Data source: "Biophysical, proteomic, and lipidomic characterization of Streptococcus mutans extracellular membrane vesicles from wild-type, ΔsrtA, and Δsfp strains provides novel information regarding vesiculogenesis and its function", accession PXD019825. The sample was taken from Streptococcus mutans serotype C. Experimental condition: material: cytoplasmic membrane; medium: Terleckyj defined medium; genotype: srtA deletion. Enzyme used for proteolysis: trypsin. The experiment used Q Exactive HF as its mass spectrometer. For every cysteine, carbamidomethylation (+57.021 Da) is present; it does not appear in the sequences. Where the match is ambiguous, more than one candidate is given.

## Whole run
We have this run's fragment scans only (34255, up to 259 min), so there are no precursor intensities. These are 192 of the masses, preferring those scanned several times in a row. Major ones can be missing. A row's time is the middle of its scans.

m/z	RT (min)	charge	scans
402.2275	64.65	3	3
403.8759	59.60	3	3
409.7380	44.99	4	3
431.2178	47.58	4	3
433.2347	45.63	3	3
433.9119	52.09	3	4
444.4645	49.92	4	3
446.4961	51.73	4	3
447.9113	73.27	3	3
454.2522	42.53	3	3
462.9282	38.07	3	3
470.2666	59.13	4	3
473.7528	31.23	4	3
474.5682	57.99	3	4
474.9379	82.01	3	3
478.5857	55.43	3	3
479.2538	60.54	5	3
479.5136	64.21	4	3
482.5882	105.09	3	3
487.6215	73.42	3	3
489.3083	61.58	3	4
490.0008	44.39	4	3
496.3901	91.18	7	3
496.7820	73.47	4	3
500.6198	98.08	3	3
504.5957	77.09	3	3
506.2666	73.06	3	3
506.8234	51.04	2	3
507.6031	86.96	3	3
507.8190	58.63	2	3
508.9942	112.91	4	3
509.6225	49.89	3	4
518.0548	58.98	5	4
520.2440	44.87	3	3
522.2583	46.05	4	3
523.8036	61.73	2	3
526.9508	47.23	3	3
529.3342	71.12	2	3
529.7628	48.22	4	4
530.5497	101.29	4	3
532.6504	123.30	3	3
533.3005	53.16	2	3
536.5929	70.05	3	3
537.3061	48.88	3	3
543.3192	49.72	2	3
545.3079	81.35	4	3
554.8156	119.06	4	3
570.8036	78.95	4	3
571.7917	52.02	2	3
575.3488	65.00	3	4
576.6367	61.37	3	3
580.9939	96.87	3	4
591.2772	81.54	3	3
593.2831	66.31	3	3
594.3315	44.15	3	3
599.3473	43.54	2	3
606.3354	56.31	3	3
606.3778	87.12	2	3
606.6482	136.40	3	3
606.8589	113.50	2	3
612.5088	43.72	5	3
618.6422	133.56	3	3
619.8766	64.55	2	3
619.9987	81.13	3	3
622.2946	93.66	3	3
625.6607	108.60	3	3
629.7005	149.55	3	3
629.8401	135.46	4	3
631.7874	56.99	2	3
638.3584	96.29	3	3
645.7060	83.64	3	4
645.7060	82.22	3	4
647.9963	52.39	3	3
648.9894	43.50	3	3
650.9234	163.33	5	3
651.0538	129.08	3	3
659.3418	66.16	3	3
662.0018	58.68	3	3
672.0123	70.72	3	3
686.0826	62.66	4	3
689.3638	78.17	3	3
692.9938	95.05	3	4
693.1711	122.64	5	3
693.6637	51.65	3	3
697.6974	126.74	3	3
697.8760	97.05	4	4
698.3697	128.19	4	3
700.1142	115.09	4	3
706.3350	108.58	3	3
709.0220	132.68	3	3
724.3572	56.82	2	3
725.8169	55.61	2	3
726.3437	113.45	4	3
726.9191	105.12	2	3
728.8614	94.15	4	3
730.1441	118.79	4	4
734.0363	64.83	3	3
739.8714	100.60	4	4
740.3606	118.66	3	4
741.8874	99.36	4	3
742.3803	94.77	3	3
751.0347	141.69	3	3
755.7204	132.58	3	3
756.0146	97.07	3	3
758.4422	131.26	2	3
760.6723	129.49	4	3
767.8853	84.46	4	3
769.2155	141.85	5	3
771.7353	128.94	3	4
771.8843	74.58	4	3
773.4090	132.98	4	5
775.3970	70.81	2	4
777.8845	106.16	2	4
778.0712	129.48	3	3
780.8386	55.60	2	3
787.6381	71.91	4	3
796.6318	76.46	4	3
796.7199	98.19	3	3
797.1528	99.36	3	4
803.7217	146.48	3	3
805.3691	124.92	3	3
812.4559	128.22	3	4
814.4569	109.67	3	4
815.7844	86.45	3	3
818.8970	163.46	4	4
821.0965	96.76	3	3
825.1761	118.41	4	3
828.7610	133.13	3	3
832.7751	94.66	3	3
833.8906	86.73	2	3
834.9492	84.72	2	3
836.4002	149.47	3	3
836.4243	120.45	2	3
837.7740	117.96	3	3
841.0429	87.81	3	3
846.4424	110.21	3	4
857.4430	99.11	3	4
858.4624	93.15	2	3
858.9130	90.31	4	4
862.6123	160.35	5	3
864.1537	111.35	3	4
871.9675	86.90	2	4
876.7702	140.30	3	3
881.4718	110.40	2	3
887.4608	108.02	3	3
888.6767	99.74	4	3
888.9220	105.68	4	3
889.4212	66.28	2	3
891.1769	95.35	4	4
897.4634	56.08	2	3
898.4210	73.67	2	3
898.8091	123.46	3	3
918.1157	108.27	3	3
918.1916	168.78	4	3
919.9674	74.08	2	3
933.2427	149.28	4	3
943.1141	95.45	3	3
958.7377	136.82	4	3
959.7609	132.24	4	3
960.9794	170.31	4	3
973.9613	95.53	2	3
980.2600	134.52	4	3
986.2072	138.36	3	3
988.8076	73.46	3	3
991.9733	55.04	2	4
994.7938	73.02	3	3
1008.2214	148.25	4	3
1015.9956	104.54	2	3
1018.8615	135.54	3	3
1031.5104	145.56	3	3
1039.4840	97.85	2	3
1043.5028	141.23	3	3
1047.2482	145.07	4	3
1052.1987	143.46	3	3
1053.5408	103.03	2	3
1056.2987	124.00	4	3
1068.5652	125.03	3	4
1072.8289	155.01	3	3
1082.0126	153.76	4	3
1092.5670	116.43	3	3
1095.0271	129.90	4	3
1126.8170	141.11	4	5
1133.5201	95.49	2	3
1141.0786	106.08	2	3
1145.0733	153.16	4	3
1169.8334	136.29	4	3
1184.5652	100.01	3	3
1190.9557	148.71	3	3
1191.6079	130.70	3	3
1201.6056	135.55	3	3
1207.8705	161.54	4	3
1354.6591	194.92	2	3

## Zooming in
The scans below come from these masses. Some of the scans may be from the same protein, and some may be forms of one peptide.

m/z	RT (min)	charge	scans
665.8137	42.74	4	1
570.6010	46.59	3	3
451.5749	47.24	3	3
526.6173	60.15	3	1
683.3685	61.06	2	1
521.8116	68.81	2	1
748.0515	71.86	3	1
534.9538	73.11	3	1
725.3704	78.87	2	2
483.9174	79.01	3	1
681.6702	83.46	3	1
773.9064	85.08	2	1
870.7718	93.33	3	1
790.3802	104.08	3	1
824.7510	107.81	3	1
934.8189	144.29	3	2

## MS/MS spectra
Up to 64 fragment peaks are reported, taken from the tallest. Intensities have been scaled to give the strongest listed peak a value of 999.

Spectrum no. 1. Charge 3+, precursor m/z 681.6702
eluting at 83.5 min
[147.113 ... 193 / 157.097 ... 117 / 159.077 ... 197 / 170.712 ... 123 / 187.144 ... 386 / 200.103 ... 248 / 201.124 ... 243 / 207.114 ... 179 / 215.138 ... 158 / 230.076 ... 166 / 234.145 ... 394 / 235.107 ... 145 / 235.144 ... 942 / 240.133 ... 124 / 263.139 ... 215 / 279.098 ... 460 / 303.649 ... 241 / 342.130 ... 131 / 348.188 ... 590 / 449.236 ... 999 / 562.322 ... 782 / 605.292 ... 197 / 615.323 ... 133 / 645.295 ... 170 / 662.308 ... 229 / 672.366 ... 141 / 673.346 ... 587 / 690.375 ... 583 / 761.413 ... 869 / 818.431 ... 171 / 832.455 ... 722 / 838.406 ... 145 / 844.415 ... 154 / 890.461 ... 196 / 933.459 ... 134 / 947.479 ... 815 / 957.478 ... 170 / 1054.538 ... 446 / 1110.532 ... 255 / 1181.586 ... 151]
Peptide: YVNDLGLSAYDAAQLTNSK, high
Protein: a variant or close relative of Aspartyl/glutamyl-tRNA(Asn/Gln) amidotransferase subunit B (gatB, Q8DSG6)
Peaks accounted for: 147.113 y1 | 234.145 y2 | 348.188 y3 | 449.236 y4 | 562.322 y5 | 690.375 y6 | 761.413 y7 | 832.455 y8 | 947.479 y9 | 1110.532 y10 | 1181.586 y11 | 263.139 b2 | 605.292 b5 | 662.308 b6 | 933.459 b9 | 672.366 y6-H2O | 673.346 y6-NH3 | 645.295 b6-NH3 | 844.415 b8-H2O | 235.144 a2 | 159.077 int. SA | 187.144 int. LT-CO | 200.103 int. AQ | 201.124 int. LS | 207.114 int. AY-CO | 215.138 int. LT | 230.076 int. ND | 235.107 int. AY | 279.098 int. YD

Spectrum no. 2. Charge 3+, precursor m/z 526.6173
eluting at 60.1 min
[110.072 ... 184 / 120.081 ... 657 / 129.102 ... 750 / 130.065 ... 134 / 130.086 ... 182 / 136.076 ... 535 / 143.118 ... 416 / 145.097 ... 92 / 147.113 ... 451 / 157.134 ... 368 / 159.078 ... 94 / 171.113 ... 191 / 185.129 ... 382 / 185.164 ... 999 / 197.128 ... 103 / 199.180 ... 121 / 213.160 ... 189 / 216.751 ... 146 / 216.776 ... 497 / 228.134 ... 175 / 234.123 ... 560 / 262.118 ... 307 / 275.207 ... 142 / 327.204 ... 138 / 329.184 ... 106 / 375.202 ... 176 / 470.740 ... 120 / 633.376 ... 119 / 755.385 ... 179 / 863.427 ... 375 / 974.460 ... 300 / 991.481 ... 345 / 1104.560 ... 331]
Peptide: VINFLQDDMQVKK, high
Protein: Isocitrate dehydrogenase [NADP] (icd, Q59940)
Peaks accounted for: 147.113 y1 | 275.207 y2 | 633.376 y5 | 863.427 y7 | 991.481 y8 | 1104.560 y9 | 213.160 b2 | 327.204 b3 | 129.102 y1-H2O | 130.086 y1-NH3 | 974.460 y8-NH3 | 185.164 a2 | 228.134 int. IN | 234.123 int. NF-CO | 262.118 int. NF | 375.202 int. INF | 120.081 imm. F

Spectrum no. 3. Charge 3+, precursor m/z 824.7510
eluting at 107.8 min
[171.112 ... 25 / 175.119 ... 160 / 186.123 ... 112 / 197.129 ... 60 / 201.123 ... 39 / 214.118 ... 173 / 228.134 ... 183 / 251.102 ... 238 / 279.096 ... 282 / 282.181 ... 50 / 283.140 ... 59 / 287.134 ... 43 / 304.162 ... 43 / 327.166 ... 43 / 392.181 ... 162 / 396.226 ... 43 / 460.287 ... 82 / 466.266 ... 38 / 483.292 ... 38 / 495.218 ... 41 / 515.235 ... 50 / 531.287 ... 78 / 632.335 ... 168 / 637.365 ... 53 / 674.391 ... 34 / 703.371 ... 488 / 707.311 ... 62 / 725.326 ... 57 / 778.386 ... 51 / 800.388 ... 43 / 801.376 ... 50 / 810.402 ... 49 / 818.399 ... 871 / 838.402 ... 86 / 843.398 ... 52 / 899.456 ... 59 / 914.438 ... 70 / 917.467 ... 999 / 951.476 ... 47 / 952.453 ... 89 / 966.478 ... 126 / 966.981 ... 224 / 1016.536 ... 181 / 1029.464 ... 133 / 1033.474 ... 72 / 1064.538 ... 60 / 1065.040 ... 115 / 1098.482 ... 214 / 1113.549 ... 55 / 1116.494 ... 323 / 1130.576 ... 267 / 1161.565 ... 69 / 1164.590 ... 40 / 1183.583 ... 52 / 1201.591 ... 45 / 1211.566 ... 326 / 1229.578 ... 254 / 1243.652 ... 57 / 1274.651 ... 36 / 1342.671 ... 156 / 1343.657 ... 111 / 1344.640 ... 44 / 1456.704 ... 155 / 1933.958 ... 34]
Peptide: DYLLSNHADSILNVVDATNLER, high
Protein: Ferrous iron transport protein B (feoB, Q8DVC3)
Peaks accounted for: 175.119 y1 | 304.162 y2 | 531.287 y4 | 632.335 y5 | 703.371 y6 | 818.399 y7 | 917.467 y8 | 1016.536 y9 | 1130.576 y10 | 1243.652 y11 | 279.096 b2 | 392.181 b3 | 843.398 b7 | 914.438 b8 | 1029.464 b9 | 515.235 b9++ | 1116.494 b10 | 1229.578 b11 | 1342.671 b12 | 1456.704 b13 | 778.386 b14++ | 287.134 y2-NH3 | 800.388 y7-H2O | 801.376 y7-NH3 | 899.456 y8-H2O | 1113.549 y10-NH3 | 1098.482 b10-H2O | 1211.566 b11-H2O | 251.102 a2 | 186.123 int. NV-CO | 201.123 int. LS | 214.118 int. NV | 228.134 int. LN

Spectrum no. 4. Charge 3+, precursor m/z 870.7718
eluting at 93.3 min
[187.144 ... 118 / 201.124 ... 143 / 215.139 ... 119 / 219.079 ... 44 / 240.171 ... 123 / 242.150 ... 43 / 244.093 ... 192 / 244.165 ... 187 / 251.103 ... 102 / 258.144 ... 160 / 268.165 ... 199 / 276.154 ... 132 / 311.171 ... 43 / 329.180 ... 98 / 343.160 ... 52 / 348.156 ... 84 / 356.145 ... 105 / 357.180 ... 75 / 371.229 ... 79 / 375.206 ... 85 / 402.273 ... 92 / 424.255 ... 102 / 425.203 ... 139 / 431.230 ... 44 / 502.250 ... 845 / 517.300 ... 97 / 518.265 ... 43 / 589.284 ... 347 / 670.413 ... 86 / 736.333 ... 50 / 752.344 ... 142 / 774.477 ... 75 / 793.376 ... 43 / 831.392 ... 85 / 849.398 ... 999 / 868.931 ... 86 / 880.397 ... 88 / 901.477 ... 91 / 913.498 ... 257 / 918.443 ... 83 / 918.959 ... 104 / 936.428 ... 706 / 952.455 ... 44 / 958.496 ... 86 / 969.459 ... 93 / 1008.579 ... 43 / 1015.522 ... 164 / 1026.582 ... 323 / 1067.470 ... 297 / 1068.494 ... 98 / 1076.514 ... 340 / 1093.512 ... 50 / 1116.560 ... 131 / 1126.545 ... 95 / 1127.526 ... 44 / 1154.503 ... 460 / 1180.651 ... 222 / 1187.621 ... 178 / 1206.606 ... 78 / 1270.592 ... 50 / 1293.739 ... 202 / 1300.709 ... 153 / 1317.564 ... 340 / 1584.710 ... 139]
Peptide: LKEISVQDLPGIYSMSPYSPEEK, high
Protein: Ferrous iron transport protein B (feoB, Q8DVC3)
Peaks accounted for: 276.154 y2 | 502.250 y4 | 589.284 y5 | 752.344 y6 | 849.398 y7 | 425.203 y7++ | 936.428 y8 | 1067.470 y9 | 1154.503 y10 | 1317.564 y11 | 1584.710 y14 | 371.229 b3 | 670.413 b6 | 913.498 b8 | 1026.582 b9 | 1180.651 b11 | 1293.739 b12 | 258.144 y2-H2O | 831.392 y7-H2O | 1008.579 b9-H2O | 201.124 int. IS | 219.079 int. SM | 244.093 int. QD | 251.103 int. YS | 268.165 int. LPG | 343.160 int. VQD | 348.156 int. SPY | 356.145 int. PEE | 431.230 int. PGIY

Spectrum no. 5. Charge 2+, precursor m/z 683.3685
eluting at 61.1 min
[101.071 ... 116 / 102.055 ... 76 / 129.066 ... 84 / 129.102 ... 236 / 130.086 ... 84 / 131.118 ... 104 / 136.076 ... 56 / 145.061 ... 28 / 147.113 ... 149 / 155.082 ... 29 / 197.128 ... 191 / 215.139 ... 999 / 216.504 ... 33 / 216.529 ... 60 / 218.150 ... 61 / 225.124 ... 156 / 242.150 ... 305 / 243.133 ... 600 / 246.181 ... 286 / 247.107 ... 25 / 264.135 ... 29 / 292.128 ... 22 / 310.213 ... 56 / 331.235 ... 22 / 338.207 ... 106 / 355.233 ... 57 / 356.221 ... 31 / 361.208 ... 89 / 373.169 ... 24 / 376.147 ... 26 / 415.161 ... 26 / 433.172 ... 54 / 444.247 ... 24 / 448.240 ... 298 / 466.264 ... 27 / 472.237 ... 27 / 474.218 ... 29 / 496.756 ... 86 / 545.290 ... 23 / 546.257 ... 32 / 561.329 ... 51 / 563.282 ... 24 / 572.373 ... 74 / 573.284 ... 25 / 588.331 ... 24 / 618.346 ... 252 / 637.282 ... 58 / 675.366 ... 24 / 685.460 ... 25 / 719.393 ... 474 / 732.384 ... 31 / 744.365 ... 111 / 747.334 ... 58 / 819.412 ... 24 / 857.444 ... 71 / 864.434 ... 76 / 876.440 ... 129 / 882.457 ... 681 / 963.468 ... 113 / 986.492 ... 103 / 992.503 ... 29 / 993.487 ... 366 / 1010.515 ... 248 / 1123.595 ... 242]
Peptide: EIIQYTGISDVK, high
Protein: Aspartyl/glutamyl-tRNA(Asn/Gln) amidotransferase subunit B (gatB, Q8DSG6)
Peaks accounted for: 147.113 y1 | 246.181 y2 | 361.208 y3 | 448.240 y4 | 561.329 y5 | 618.346 y6 | 719.393 y7 | 882.457 y8 | 1010.515 y9 | 1123.595 y10 | 243.133 b2 | 356.221 b3 | 129.102 y1-H2O | 130.086 y1-NH3 | 992.503 y9-H2O | 993.487 y9-NH3 | 496.756 y9-H2O++ | 225.124 b2-H2O | 338.207 b3-H2O | 466.264 b4-H2O | 102.055 a1 | 215.139 a2 | 242.150 int. IQ | 264.135 int. QY-CO | 292.128 int. QY | 355.233 int. IIQ | 373.169 int. GISD | 101.071 imm. Q | 136.076 imm. Y

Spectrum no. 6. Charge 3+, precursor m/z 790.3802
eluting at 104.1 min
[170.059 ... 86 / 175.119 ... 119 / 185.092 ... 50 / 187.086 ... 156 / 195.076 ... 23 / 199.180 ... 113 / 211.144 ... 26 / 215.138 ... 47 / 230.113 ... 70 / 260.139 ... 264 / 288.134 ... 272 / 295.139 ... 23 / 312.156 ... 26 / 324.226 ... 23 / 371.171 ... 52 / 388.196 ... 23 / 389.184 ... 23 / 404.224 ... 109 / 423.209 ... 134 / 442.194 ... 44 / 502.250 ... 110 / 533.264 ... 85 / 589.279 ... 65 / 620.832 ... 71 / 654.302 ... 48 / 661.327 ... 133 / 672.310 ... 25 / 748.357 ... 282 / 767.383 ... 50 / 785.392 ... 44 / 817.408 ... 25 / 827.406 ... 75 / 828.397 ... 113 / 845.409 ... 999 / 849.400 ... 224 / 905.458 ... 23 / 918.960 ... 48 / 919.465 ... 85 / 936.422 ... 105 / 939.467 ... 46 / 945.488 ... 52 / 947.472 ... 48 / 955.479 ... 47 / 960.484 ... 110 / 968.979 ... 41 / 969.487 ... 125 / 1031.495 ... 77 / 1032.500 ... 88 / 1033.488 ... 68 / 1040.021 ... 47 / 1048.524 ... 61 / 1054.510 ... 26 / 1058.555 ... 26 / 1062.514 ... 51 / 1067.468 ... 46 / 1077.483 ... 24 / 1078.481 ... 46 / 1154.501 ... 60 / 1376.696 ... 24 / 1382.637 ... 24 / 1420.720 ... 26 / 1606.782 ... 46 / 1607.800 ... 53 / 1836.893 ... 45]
Compared with scan 4, the neutral mass is about 241.17 Da lighter. Shared peaks include that scan's y4, y5, y7, y8, y9 and y10. Shifted by that mass: scan 4's b8 to 672.310 (b6 here), b9 to 785.392 (b7 here), b11 to 939.467 (b9 here).
Peptide: EISVQDLPGIYSMSPYSPEEK, fairly high
Protein: Ferrous iron transport protein B (feoB, Q8DVC3)
Peaks accounted for: 502.250 y4 | 589.279 y5 | 295.139 y5++ | 849.400 y7 | 936.422 y8 | 1067.468 y9 | 1154.501 y10 | 672.310 b6 | 785.392 b7 | 939.467 b9 | 312.156 b3-H2O | 654.302 b6-H2O | 767.383 b7-H2O | 215.138 a2
Probably mixed in: TWTQSTEKDFRPLLMTWWPSQETQR (4+), giving 175.119 y1 | 288.134 b2 | 404.224 y3 | 533.264 y4 | 748.357 y6 | 845.409 y7 | 1077.483 b9

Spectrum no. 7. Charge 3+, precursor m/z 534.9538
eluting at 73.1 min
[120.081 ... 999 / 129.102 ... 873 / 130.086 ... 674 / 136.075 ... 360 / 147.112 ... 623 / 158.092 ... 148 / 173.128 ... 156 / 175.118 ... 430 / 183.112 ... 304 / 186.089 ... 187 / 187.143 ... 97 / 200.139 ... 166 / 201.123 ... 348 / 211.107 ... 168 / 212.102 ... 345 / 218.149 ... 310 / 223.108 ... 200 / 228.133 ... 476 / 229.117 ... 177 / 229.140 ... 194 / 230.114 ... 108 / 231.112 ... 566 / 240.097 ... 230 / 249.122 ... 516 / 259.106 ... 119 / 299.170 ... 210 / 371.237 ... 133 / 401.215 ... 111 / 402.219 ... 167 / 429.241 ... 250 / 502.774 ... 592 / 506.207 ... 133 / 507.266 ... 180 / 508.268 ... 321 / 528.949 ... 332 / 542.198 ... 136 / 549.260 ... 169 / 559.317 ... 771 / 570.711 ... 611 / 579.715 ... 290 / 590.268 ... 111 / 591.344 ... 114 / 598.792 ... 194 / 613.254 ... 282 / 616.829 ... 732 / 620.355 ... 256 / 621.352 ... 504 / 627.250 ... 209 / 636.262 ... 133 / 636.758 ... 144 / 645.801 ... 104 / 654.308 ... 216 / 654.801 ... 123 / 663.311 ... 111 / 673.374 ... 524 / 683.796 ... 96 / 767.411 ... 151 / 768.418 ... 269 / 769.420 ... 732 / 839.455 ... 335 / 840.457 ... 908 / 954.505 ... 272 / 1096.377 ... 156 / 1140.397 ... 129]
Peptide: QELDLFACVRPVR, high
Protein: Isocitrate dehydrogenase [NADP] (icd, Q59940)
Peaks accounted for: 175.118 y1 | 371.237 y3 | 429.241 y7++ | 502.774 y8++ | 559.317 y9++ | 616.829 y10++ | 673.374 y11++ | 158.092 y1-NH3 | 240.097 b2-H2O | 230.114 a2 | 528.949 parent-H2O+++ | 120.081 imm. F

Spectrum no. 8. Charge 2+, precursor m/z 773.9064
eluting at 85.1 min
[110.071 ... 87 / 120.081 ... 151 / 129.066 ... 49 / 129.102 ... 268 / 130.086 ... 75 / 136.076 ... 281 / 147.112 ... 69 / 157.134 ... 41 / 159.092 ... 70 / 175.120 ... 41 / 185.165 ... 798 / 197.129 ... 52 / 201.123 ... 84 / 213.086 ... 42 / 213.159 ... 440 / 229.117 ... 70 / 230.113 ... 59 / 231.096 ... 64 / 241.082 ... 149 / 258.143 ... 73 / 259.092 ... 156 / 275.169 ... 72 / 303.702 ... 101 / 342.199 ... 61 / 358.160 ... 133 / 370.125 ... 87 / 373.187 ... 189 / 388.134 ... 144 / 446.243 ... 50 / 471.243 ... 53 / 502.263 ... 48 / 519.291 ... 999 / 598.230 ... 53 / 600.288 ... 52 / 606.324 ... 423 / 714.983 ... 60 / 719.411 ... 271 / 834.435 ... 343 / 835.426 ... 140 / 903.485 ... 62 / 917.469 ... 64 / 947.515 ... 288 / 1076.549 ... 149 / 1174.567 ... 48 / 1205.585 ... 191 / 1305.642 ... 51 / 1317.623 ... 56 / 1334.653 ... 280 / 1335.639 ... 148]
Peptide: LVEEELDLSPFQK, high
Protein: Ferrous iron transport protein B (feoB, Q8DVC3)
Peaks accounted for: 147.112 y1 | 275.169 y2 | 519.291 y4 | 606.324 y5 | 719.411 y6 | 834.435 y7 | 947.515 y8 | 1076.549 y9 | 1205.585 y10 | 1334.653 y11 | 213.159 b2 | 342.199 b3 | 471.243 b4 | 600.288 b5 | 129.102 y1-H2O | 130.086 y1-NH3 | 258.143 y2-NH3 | 502.263 y4-NH3 | 1317.623 y11-NH3 | 185.165 a2 | 201.123 int. LS | 229.117 int. VE | 231.096 int. EE-CO | 241.082 int. EE-H2O | 259.092 int. EE | 358.160 int. VEE | 370.125 int. EEE-H2O | 373.187 int. PFQ | 388.134 int. EEE | 120.081 imm. F

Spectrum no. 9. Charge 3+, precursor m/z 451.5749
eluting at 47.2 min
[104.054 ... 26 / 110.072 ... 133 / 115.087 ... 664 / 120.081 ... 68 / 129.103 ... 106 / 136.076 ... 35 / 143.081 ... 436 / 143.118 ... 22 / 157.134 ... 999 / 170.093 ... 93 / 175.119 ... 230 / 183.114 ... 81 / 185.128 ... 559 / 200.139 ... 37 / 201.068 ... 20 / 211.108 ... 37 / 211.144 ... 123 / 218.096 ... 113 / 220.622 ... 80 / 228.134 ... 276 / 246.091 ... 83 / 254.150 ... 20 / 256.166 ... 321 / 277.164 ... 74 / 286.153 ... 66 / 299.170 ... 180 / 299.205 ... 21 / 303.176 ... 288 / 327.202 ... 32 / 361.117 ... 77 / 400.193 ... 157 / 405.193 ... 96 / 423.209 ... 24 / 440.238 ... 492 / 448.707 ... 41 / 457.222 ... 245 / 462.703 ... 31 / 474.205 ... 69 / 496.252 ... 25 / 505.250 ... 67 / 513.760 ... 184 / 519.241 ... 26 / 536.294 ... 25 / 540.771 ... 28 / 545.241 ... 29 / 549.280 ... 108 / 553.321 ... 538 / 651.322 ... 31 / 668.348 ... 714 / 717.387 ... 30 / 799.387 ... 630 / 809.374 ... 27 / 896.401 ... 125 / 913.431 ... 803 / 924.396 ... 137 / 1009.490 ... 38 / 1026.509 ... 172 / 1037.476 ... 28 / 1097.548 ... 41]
Peptide: AALALNMDIHQR, high
Protein: Aspartyl/glutamyl-tRNA(Asn/Gln) amidotransferase subunit B (gatB, Q8DSG6)
Peaks accounted for: 175.119 y1 | 303.176 y2 | 440.238 y3 | 220.622 y3++ | 553.321 y4 | 277.164 y4++ | 668.348 y5 | 799.387 y6 | 400.193 y6++ | 913.431 y7 | 457.222 y7++ | 1026.509 y8 | 513.760 y8++ | 1097.548 y9 | 549.280 y9++ | 143.081 b2 | 256.166 b3 | 327.202 b4 | 286.153 y2-NH3 | 423.209 y3-NH3 | 536.294 y4-NH3 | 651.322 y5-NH3 | 896.401 y7-NH3 | 448.707 y7-NH3++ | 1009.490 y8-NH3 | 505.250 y8-NH3++ | 540.771 y9-NH3++ | 115.087 a2 | 299.205 a4 | 157.134 int. AL-CO | 185.128 int. AL | 200.139 int. LN-CO | 218.096 int. NM-CO | 228.134 int. LN | 246.091 int. NM | 299.170 int. ALN | 361.117 int. NMD | 474.205 int. LNMD | 104.054 imm. M | 110.072 imm. H

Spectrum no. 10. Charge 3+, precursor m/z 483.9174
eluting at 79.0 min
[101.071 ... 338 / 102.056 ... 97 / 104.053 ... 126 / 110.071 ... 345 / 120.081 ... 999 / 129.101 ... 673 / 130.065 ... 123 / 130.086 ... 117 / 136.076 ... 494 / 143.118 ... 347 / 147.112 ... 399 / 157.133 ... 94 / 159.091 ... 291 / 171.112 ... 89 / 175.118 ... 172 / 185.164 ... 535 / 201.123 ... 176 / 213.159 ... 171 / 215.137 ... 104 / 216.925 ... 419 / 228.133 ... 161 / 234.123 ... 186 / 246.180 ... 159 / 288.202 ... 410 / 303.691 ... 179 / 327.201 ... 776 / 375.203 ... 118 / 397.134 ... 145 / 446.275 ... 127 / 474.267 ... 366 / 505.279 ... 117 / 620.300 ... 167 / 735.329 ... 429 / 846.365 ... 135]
Relative to scan 2, this peptide measures about 128.10 Da lighter. The peaks in common include scan 2's b2, b3 and y1. Shifted by that mass: that scan's y5 to 505.279 (y4 here), y7 to 735.329 (y6 here).
Peptide: VINFLQDDMQVK, high
Protein: Isocitrate dehydrogenase [NADP] (icd, Q59940)
Peaks accounted for: 147.112 y1 | 246.180 y2 | 505.279 y4 | 620.300 y5 | 735.329 y6 | 213.159 b2 | 327.201 b3 | 474.267 b4 | 129.101 y1-H2O | 130.086 y1-NH3 | 846.365 y7-NH3 | 185.164 a2 | 446.275 a4 | 228.133 int. IN | 375.203 int. INF | 101.071 imm. Q | 104.053 imm. M | 120.081 imm. F

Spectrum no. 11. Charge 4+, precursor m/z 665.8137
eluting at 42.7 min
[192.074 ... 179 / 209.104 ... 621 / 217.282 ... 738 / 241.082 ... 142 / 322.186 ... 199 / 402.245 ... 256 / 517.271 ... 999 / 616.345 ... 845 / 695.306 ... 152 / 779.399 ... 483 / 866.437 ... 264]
Peptide: AHLEEDAGKNTHGVDGYSYVDLNR, fairly high
Protein: a variant or close relative of Aspartyl/glutamyl-tRNA(Asn/Gln) amidotransferase subunit B (gatB, Q8DSG6)
Peaks accounted for: 402.245 y3 | 517.271 y4 | 616.345 y5 | 779.399 y6 | 866.437 y7 | 209.104 b2 | 322.186 b3 | 695.306 b6

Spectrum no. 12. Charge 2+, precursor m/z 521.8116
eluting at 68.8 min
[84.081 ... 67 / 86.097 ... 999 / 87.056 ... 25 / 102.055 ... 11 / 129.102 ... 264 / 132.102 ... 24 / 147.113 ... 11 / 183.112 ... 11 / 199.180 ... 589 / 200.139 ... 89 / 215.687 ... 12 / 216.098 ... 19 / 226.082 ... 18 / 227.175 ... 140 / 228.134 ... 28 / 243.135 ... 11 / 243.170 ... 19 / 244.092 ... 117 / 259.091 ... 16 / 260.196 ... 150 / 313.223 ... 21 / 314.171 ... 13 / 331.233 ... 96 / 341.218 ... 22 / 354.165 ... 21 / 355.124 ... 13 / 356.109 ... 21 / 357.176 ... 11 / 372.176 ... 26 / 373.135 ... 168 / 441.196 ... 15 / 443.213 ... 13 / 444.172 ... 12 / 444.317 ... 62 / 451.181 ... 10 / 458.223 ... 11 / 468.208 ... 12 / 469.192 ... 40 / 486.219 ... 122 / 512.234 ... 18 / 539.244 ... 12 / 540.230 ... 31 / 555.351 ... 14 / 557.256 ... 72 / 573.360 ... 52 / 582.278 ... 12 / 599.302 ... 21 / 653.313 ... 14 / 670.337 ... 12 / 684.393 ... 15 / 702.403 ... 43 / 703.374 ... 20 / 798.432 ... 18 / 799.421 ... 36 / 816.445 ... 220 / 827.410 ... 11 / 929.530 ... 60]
Peptide: LLNEELAKL, high
Protein: Aspartyl/glutamyl-tRNA(Asn/Gln) amidotransferase subunit B (gatB, Q8DSG6)
Peaks accounted for: 132.102 y1 | 260.196 y2 | 331.233 y3 | 444.317 y4 | 573.360 y5 | 702.403 y6 | 816.445 y7 | 929.530 y8 | 227.175 b2 | 341.218 b3 | 599.302 b5 | 243.170 y2-NH3 | 555.351 y5-H2O | 684.393 y6-H2O | 798.432 y7-H2O | 799.421 y7-NH3 | 582.278 b5-NH3 | 199.180 a2 | 313.223 a3 | 200.139 int. AK | 216.098 int. NE-CO | 226.082 int. NE-H2O | 228.134 int. LN | 243.135 int. EL | 244.092 int. NE | 259.091 int. EE | 314.171 int. ELA | 354.165 int. EEL-H2O | 355.124 int. NEE-H2O | 357.176 int. LNE | 372.176 int. EEL | 373.135 int. NEE | 443.213 int. EELA | 486.219 int. LNEE | 84.081 imm. K-NH3 | 86.097 imm. L/I | 87.056 imm. N | 102.055 imm. E

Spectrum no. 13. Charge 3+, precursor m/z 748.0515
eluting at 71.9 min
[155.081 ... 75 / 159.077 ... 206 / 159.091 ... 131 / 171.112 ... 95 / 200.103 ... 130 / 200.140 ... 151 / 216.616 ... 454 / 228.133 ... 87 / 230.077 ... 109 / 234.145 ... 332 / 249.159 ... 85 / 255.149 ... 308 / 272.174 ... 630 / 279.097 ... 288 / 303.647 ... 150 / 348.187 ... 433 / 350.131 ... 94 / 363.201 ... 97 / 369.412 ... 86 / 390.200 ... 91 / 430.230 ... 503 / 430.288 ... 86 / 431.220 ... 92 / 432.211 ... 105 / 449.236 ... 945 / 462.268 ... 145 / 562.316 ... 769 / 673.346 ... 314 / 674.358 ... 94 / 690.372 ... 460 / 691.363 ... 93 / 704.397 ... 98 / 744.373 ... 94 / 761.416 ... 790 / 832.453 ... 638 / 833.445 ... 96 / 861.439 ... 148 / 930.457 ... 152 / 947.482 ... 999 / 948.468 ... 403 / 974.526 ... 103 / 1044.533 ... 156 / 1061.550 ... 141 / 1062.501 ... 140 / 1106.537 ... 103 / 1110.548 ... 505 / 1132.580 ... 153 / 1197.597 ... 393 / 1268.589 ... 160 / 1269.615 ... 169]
Against scan 1, the neutral mass is about 199.14 Da heavier. Recurring here: scan 1's y3, y4, y5, y6, y7, y8, y9 and y10. Shifted by that mass: scan 1's b6 to 861.439 (b8 here), b9 to 1132.580 (b11 here).
Peptide: AKYVNDLGLSAYDAAQLTNSK, high
Protein: a variant or close relative of Aspartyl/glutamyl-tRNA(Asn/Gln) amidotransferase subunit B (gatB, Q8DSG6)
Peaks accounted for: 234.145 y2 | 348.187 y3 | 449.236 y4 | 562.316 y5 | 690.372 y6 | 761.416 y7 | 832.453 y8 | 947.482 y9 | 1110.548 y10 | 1268.589 y12 | 691.363 y13++ | 200.140 b2 | 363.201 b3 | 462.268 b4 | 861.439 b8 | 431.220 b8++ | 974.526 b9 | 1061.550 b10 | 1132.580 b11 | 432.211 y4-NH3 | 673.346 y6-NH3 | 930.457 y9-NH3 | 1044.533 b10-NH3 | 833.445 a8 | 159.077 int. SA | 171.112 int. LG | 200.103 int. AQ | 230.077 int. ND | 279.097 int. YD | 350.131 int. AYD

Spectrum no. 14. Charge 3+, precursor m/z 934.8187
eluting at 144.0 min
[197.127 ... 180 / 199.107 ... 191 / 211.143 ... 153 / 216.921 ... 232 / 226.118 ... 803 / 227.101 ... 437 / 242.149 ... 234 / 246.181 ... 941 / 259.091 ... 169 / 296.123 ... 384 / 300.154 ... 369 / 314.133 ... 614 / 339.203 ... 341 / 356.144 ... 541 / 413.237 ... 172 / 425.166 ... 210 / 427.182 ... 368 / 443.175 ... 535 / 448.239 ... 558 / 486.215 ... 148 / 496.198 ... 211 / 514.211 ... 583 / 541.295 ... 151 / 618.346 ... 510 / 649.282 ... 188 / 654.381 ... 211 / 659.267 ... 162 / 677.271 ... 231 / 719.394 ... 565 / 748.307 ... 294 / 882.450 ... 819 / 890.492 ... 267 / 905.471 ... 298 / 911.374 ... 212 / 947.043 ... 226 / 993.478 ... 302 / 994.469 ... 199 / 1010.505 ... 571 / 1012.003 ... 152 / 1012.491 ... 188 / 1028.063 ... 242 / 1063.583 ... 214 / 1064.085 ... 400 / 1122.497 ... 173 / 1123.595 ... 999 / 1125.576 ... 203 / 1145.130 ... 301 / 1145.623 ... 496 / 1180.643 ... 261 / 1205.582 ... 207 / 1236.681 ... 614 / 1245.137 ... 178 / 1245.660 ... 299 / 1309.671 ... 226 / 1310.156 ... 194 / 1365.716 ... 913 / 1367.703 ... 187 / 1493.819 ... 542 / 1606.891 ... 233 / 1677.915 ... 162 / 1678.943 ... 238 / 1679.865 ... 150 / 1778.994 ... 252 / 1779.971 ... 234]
Relative to scan 5, this peptide measures about 1436.71 Da heavier. Recurring here: that scan's y2, y4, y6, y7, y8, y9 and y10. Shifted by that mass: scan 5's b2 to 1679.865 (b15 here).
Peptide: SPEEAYAYLTALKEIIQYTGISDVK, high
Protein: Aspartyl/glutamyl-tRNA(Asn/Gln) amidotransferase subunit B (gatB, Q8DSG6)
Peaks accounted for: 246.181 y2 | 448.239 y4 | 618.346 y6 | 719.394 y7 | 882.450 y8 | 1010.505 y9 | 1123.595 y10 | 1236.681 y11 | 1365.716 y12 | 1493.819 y13 | 1606.891 y14 | 1677.915 y15 | 1778.994 y16 | 1028.063 y18++ | 1063.583 y19++ | 1145.130 y20++ | 1180.643 y21++ | 1309.671 y23++ | 314.133 b3 | 443.175 b4 | 514.211 b5 | 677.271 b6 | 748.307 b7 | 911.374 b8 | 1679.865 b15 | 993.478 y9-NH3 | 296.123 b3-H2O | 425.166 b4-H2O | 496.198 b5-H2O | 659.267 b6-H2O | 486.215 a5 | 649.282 a6 | 199.107 int. PE-CO | 227.101 int. PE | 242.149 int. IQ | 259.091 int. EE | 356.144 int. PEE | 427.182 int. PEEA | 1064.085 y19++ M+1 | 1145.623 y20++ M+1

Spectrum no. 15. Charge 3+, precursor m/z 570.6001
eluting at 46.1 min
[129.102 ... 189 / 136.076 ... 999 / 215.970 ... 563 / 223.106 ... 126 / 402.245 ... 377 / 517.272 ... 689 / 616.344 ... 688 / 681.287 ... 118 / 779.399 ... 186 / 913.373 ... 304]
Compared with scan 11, the neutral mass is about 950.45 Da lighter. The peaks in common include scan 11's y3, y4, y5 and y6.
Peptide: NTHGVDGYSYVDLNR, fairly high
Protein: a variant or close relative of Aspartyl/glutamyl-tRNA(Asn/Gln) amidotransferase subunit B (gatB, Q8DSG6)
Peaks accounted for: 402.245 y3 | 517.272 y4 | 616.344 y5 | 779.399 y6 | 681.287 b7 | 913.373 b9-H2O | 136.076 imm. Y

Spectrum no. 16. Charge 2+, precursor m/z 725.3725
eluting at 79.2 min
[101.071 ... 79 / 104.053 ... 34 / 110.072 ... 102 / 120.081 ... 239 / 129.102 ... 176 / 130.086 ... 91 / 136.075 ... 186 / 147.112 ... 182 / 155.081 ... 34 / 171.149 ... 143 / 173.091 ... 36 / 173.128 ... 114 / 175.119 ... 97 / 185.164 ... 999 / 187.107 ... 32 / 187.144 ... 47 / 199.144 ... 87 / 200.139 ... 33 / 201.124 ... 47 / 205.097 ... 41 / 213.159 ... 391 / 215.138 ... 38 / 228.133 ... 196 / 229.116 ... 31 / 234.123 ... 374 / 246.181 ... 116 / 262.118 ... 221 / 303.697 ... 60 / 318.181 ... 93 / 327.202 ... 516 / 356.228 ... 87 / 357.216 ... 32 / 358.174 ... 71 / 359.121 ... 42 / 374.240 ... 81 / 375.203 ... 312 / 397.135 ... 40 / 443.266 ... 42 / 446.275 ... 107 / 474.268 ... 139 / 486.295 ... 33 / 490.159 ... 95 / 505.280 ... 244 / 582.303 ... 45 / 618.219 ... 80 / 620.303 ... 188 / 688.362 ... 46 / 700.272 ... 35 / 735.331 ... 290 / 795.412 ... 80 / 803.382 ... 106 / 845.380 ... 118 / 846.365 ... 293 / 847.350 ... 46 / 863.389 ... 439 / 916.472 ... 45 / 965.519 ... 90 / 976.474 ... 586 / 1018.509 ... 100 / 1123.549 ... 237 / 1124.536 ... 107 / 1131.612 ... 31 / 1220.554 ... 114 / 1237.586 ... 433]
The same neutral mass as scan 10, at another charge and at about the same time. The peaks in common include that scan's b2, b3, b4, y1, y2, y4, y5 and y6.
Peptide: VINFLQDDMQVK, high
Protein: Isocitrate dehydrogenase [NADP] (icd, Q59940)
Peaks accounted for: 147.112 y1 | 246.181 y2 | 374.240 y3 | 505.280 y4 | 620.303 y5 | 735.331 y6 | 863.389 y7 | 976.474 y8 | 1123.549 y9 | 1237.586 y10 | 213.159 b2 | 327.202 b3 | 474.268 b4 | 129.102 y1-H2O | 130.086 y1-NH3 | 356.228 y3-H2O | 357.216 y3-NH3 | 845.380 y7-H2O | 846.365 y7-NH3 | 1220.554 y10-NH3 | 185.164 a2 | 446.275 a4 | 200.139 int. IN-CO | 228.133 int. IN | 234.123 int. NF-CO | 262.118 int. NF | 359.121 int. QDD | 375.203 int. INF | 490.159 int. QDDM | 101.071 imm. Q | 104.053 imm. M | 120.081 imm. F

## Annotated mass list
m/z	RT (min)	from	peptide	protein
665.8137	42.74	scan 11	AHLEEDAGKNTHGVDGYSYVDLNR	a variant or close relative of gatB
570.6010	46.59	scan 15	NTHGVDGYSYVDLNR	a variant or close relative of gatB
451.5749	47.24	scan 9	AALALNMDIHQR	gatB
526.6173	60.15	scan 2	VINFLQDDMQVKK	icd
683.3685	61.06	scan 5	EIIQYTGISDVK	gatB
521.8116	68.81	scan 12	LLNEELAKL	gatB
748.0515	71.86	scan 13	AKYVNDLGLSAYDAAQLTNSK	a variant or close relative of gatB
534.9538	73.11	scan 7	QELDLFACVRPVR	icd
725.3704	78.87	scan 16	VINFLQDDMQVK	icd
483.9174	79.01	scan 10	VINFLQDDMQVK	icd
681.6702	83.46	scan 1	YVNDLGLSAYDAAQLTNSK	a variant or close relative of gatB
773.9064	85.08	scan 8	LVEEELDLSPFQK	feoB
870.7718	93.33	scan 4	LKEISVQDLPGIYSMSPYSPEEK	feoB
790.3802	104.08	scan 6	EISVQDLPGIYSMSPYSPEEK	feoB
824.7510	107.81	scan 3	DYLLSNHADSILNVVDATNLER	feoB
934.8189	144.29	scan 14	SPEEAYAYLTALKEIIQYTGISDVK	gatB

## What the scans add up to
- Scans 1, 5, 9, 11, 12, 13, 14 and 15: 8 peptides of Aspartyl/glutamyl-tRNA(Asn/Gln) amidotransferase subunit B (gatB, Q8DSG6) or of its close relatives.
- Scans 2, 7, 10 and 16: 3 peptides of Isocitrate dehydrogenase [NADP] (icd, Q59940). These scans cover residues 109-121 and 164-176 of its 393 residues.
- Scans 3, 4, 6 and 8: 4 peptides of Ferrous iron transport protein B (feoB, Q8DVC3). These scans cover residues 46-68, 72-93 and 209-221 of its 716 residues.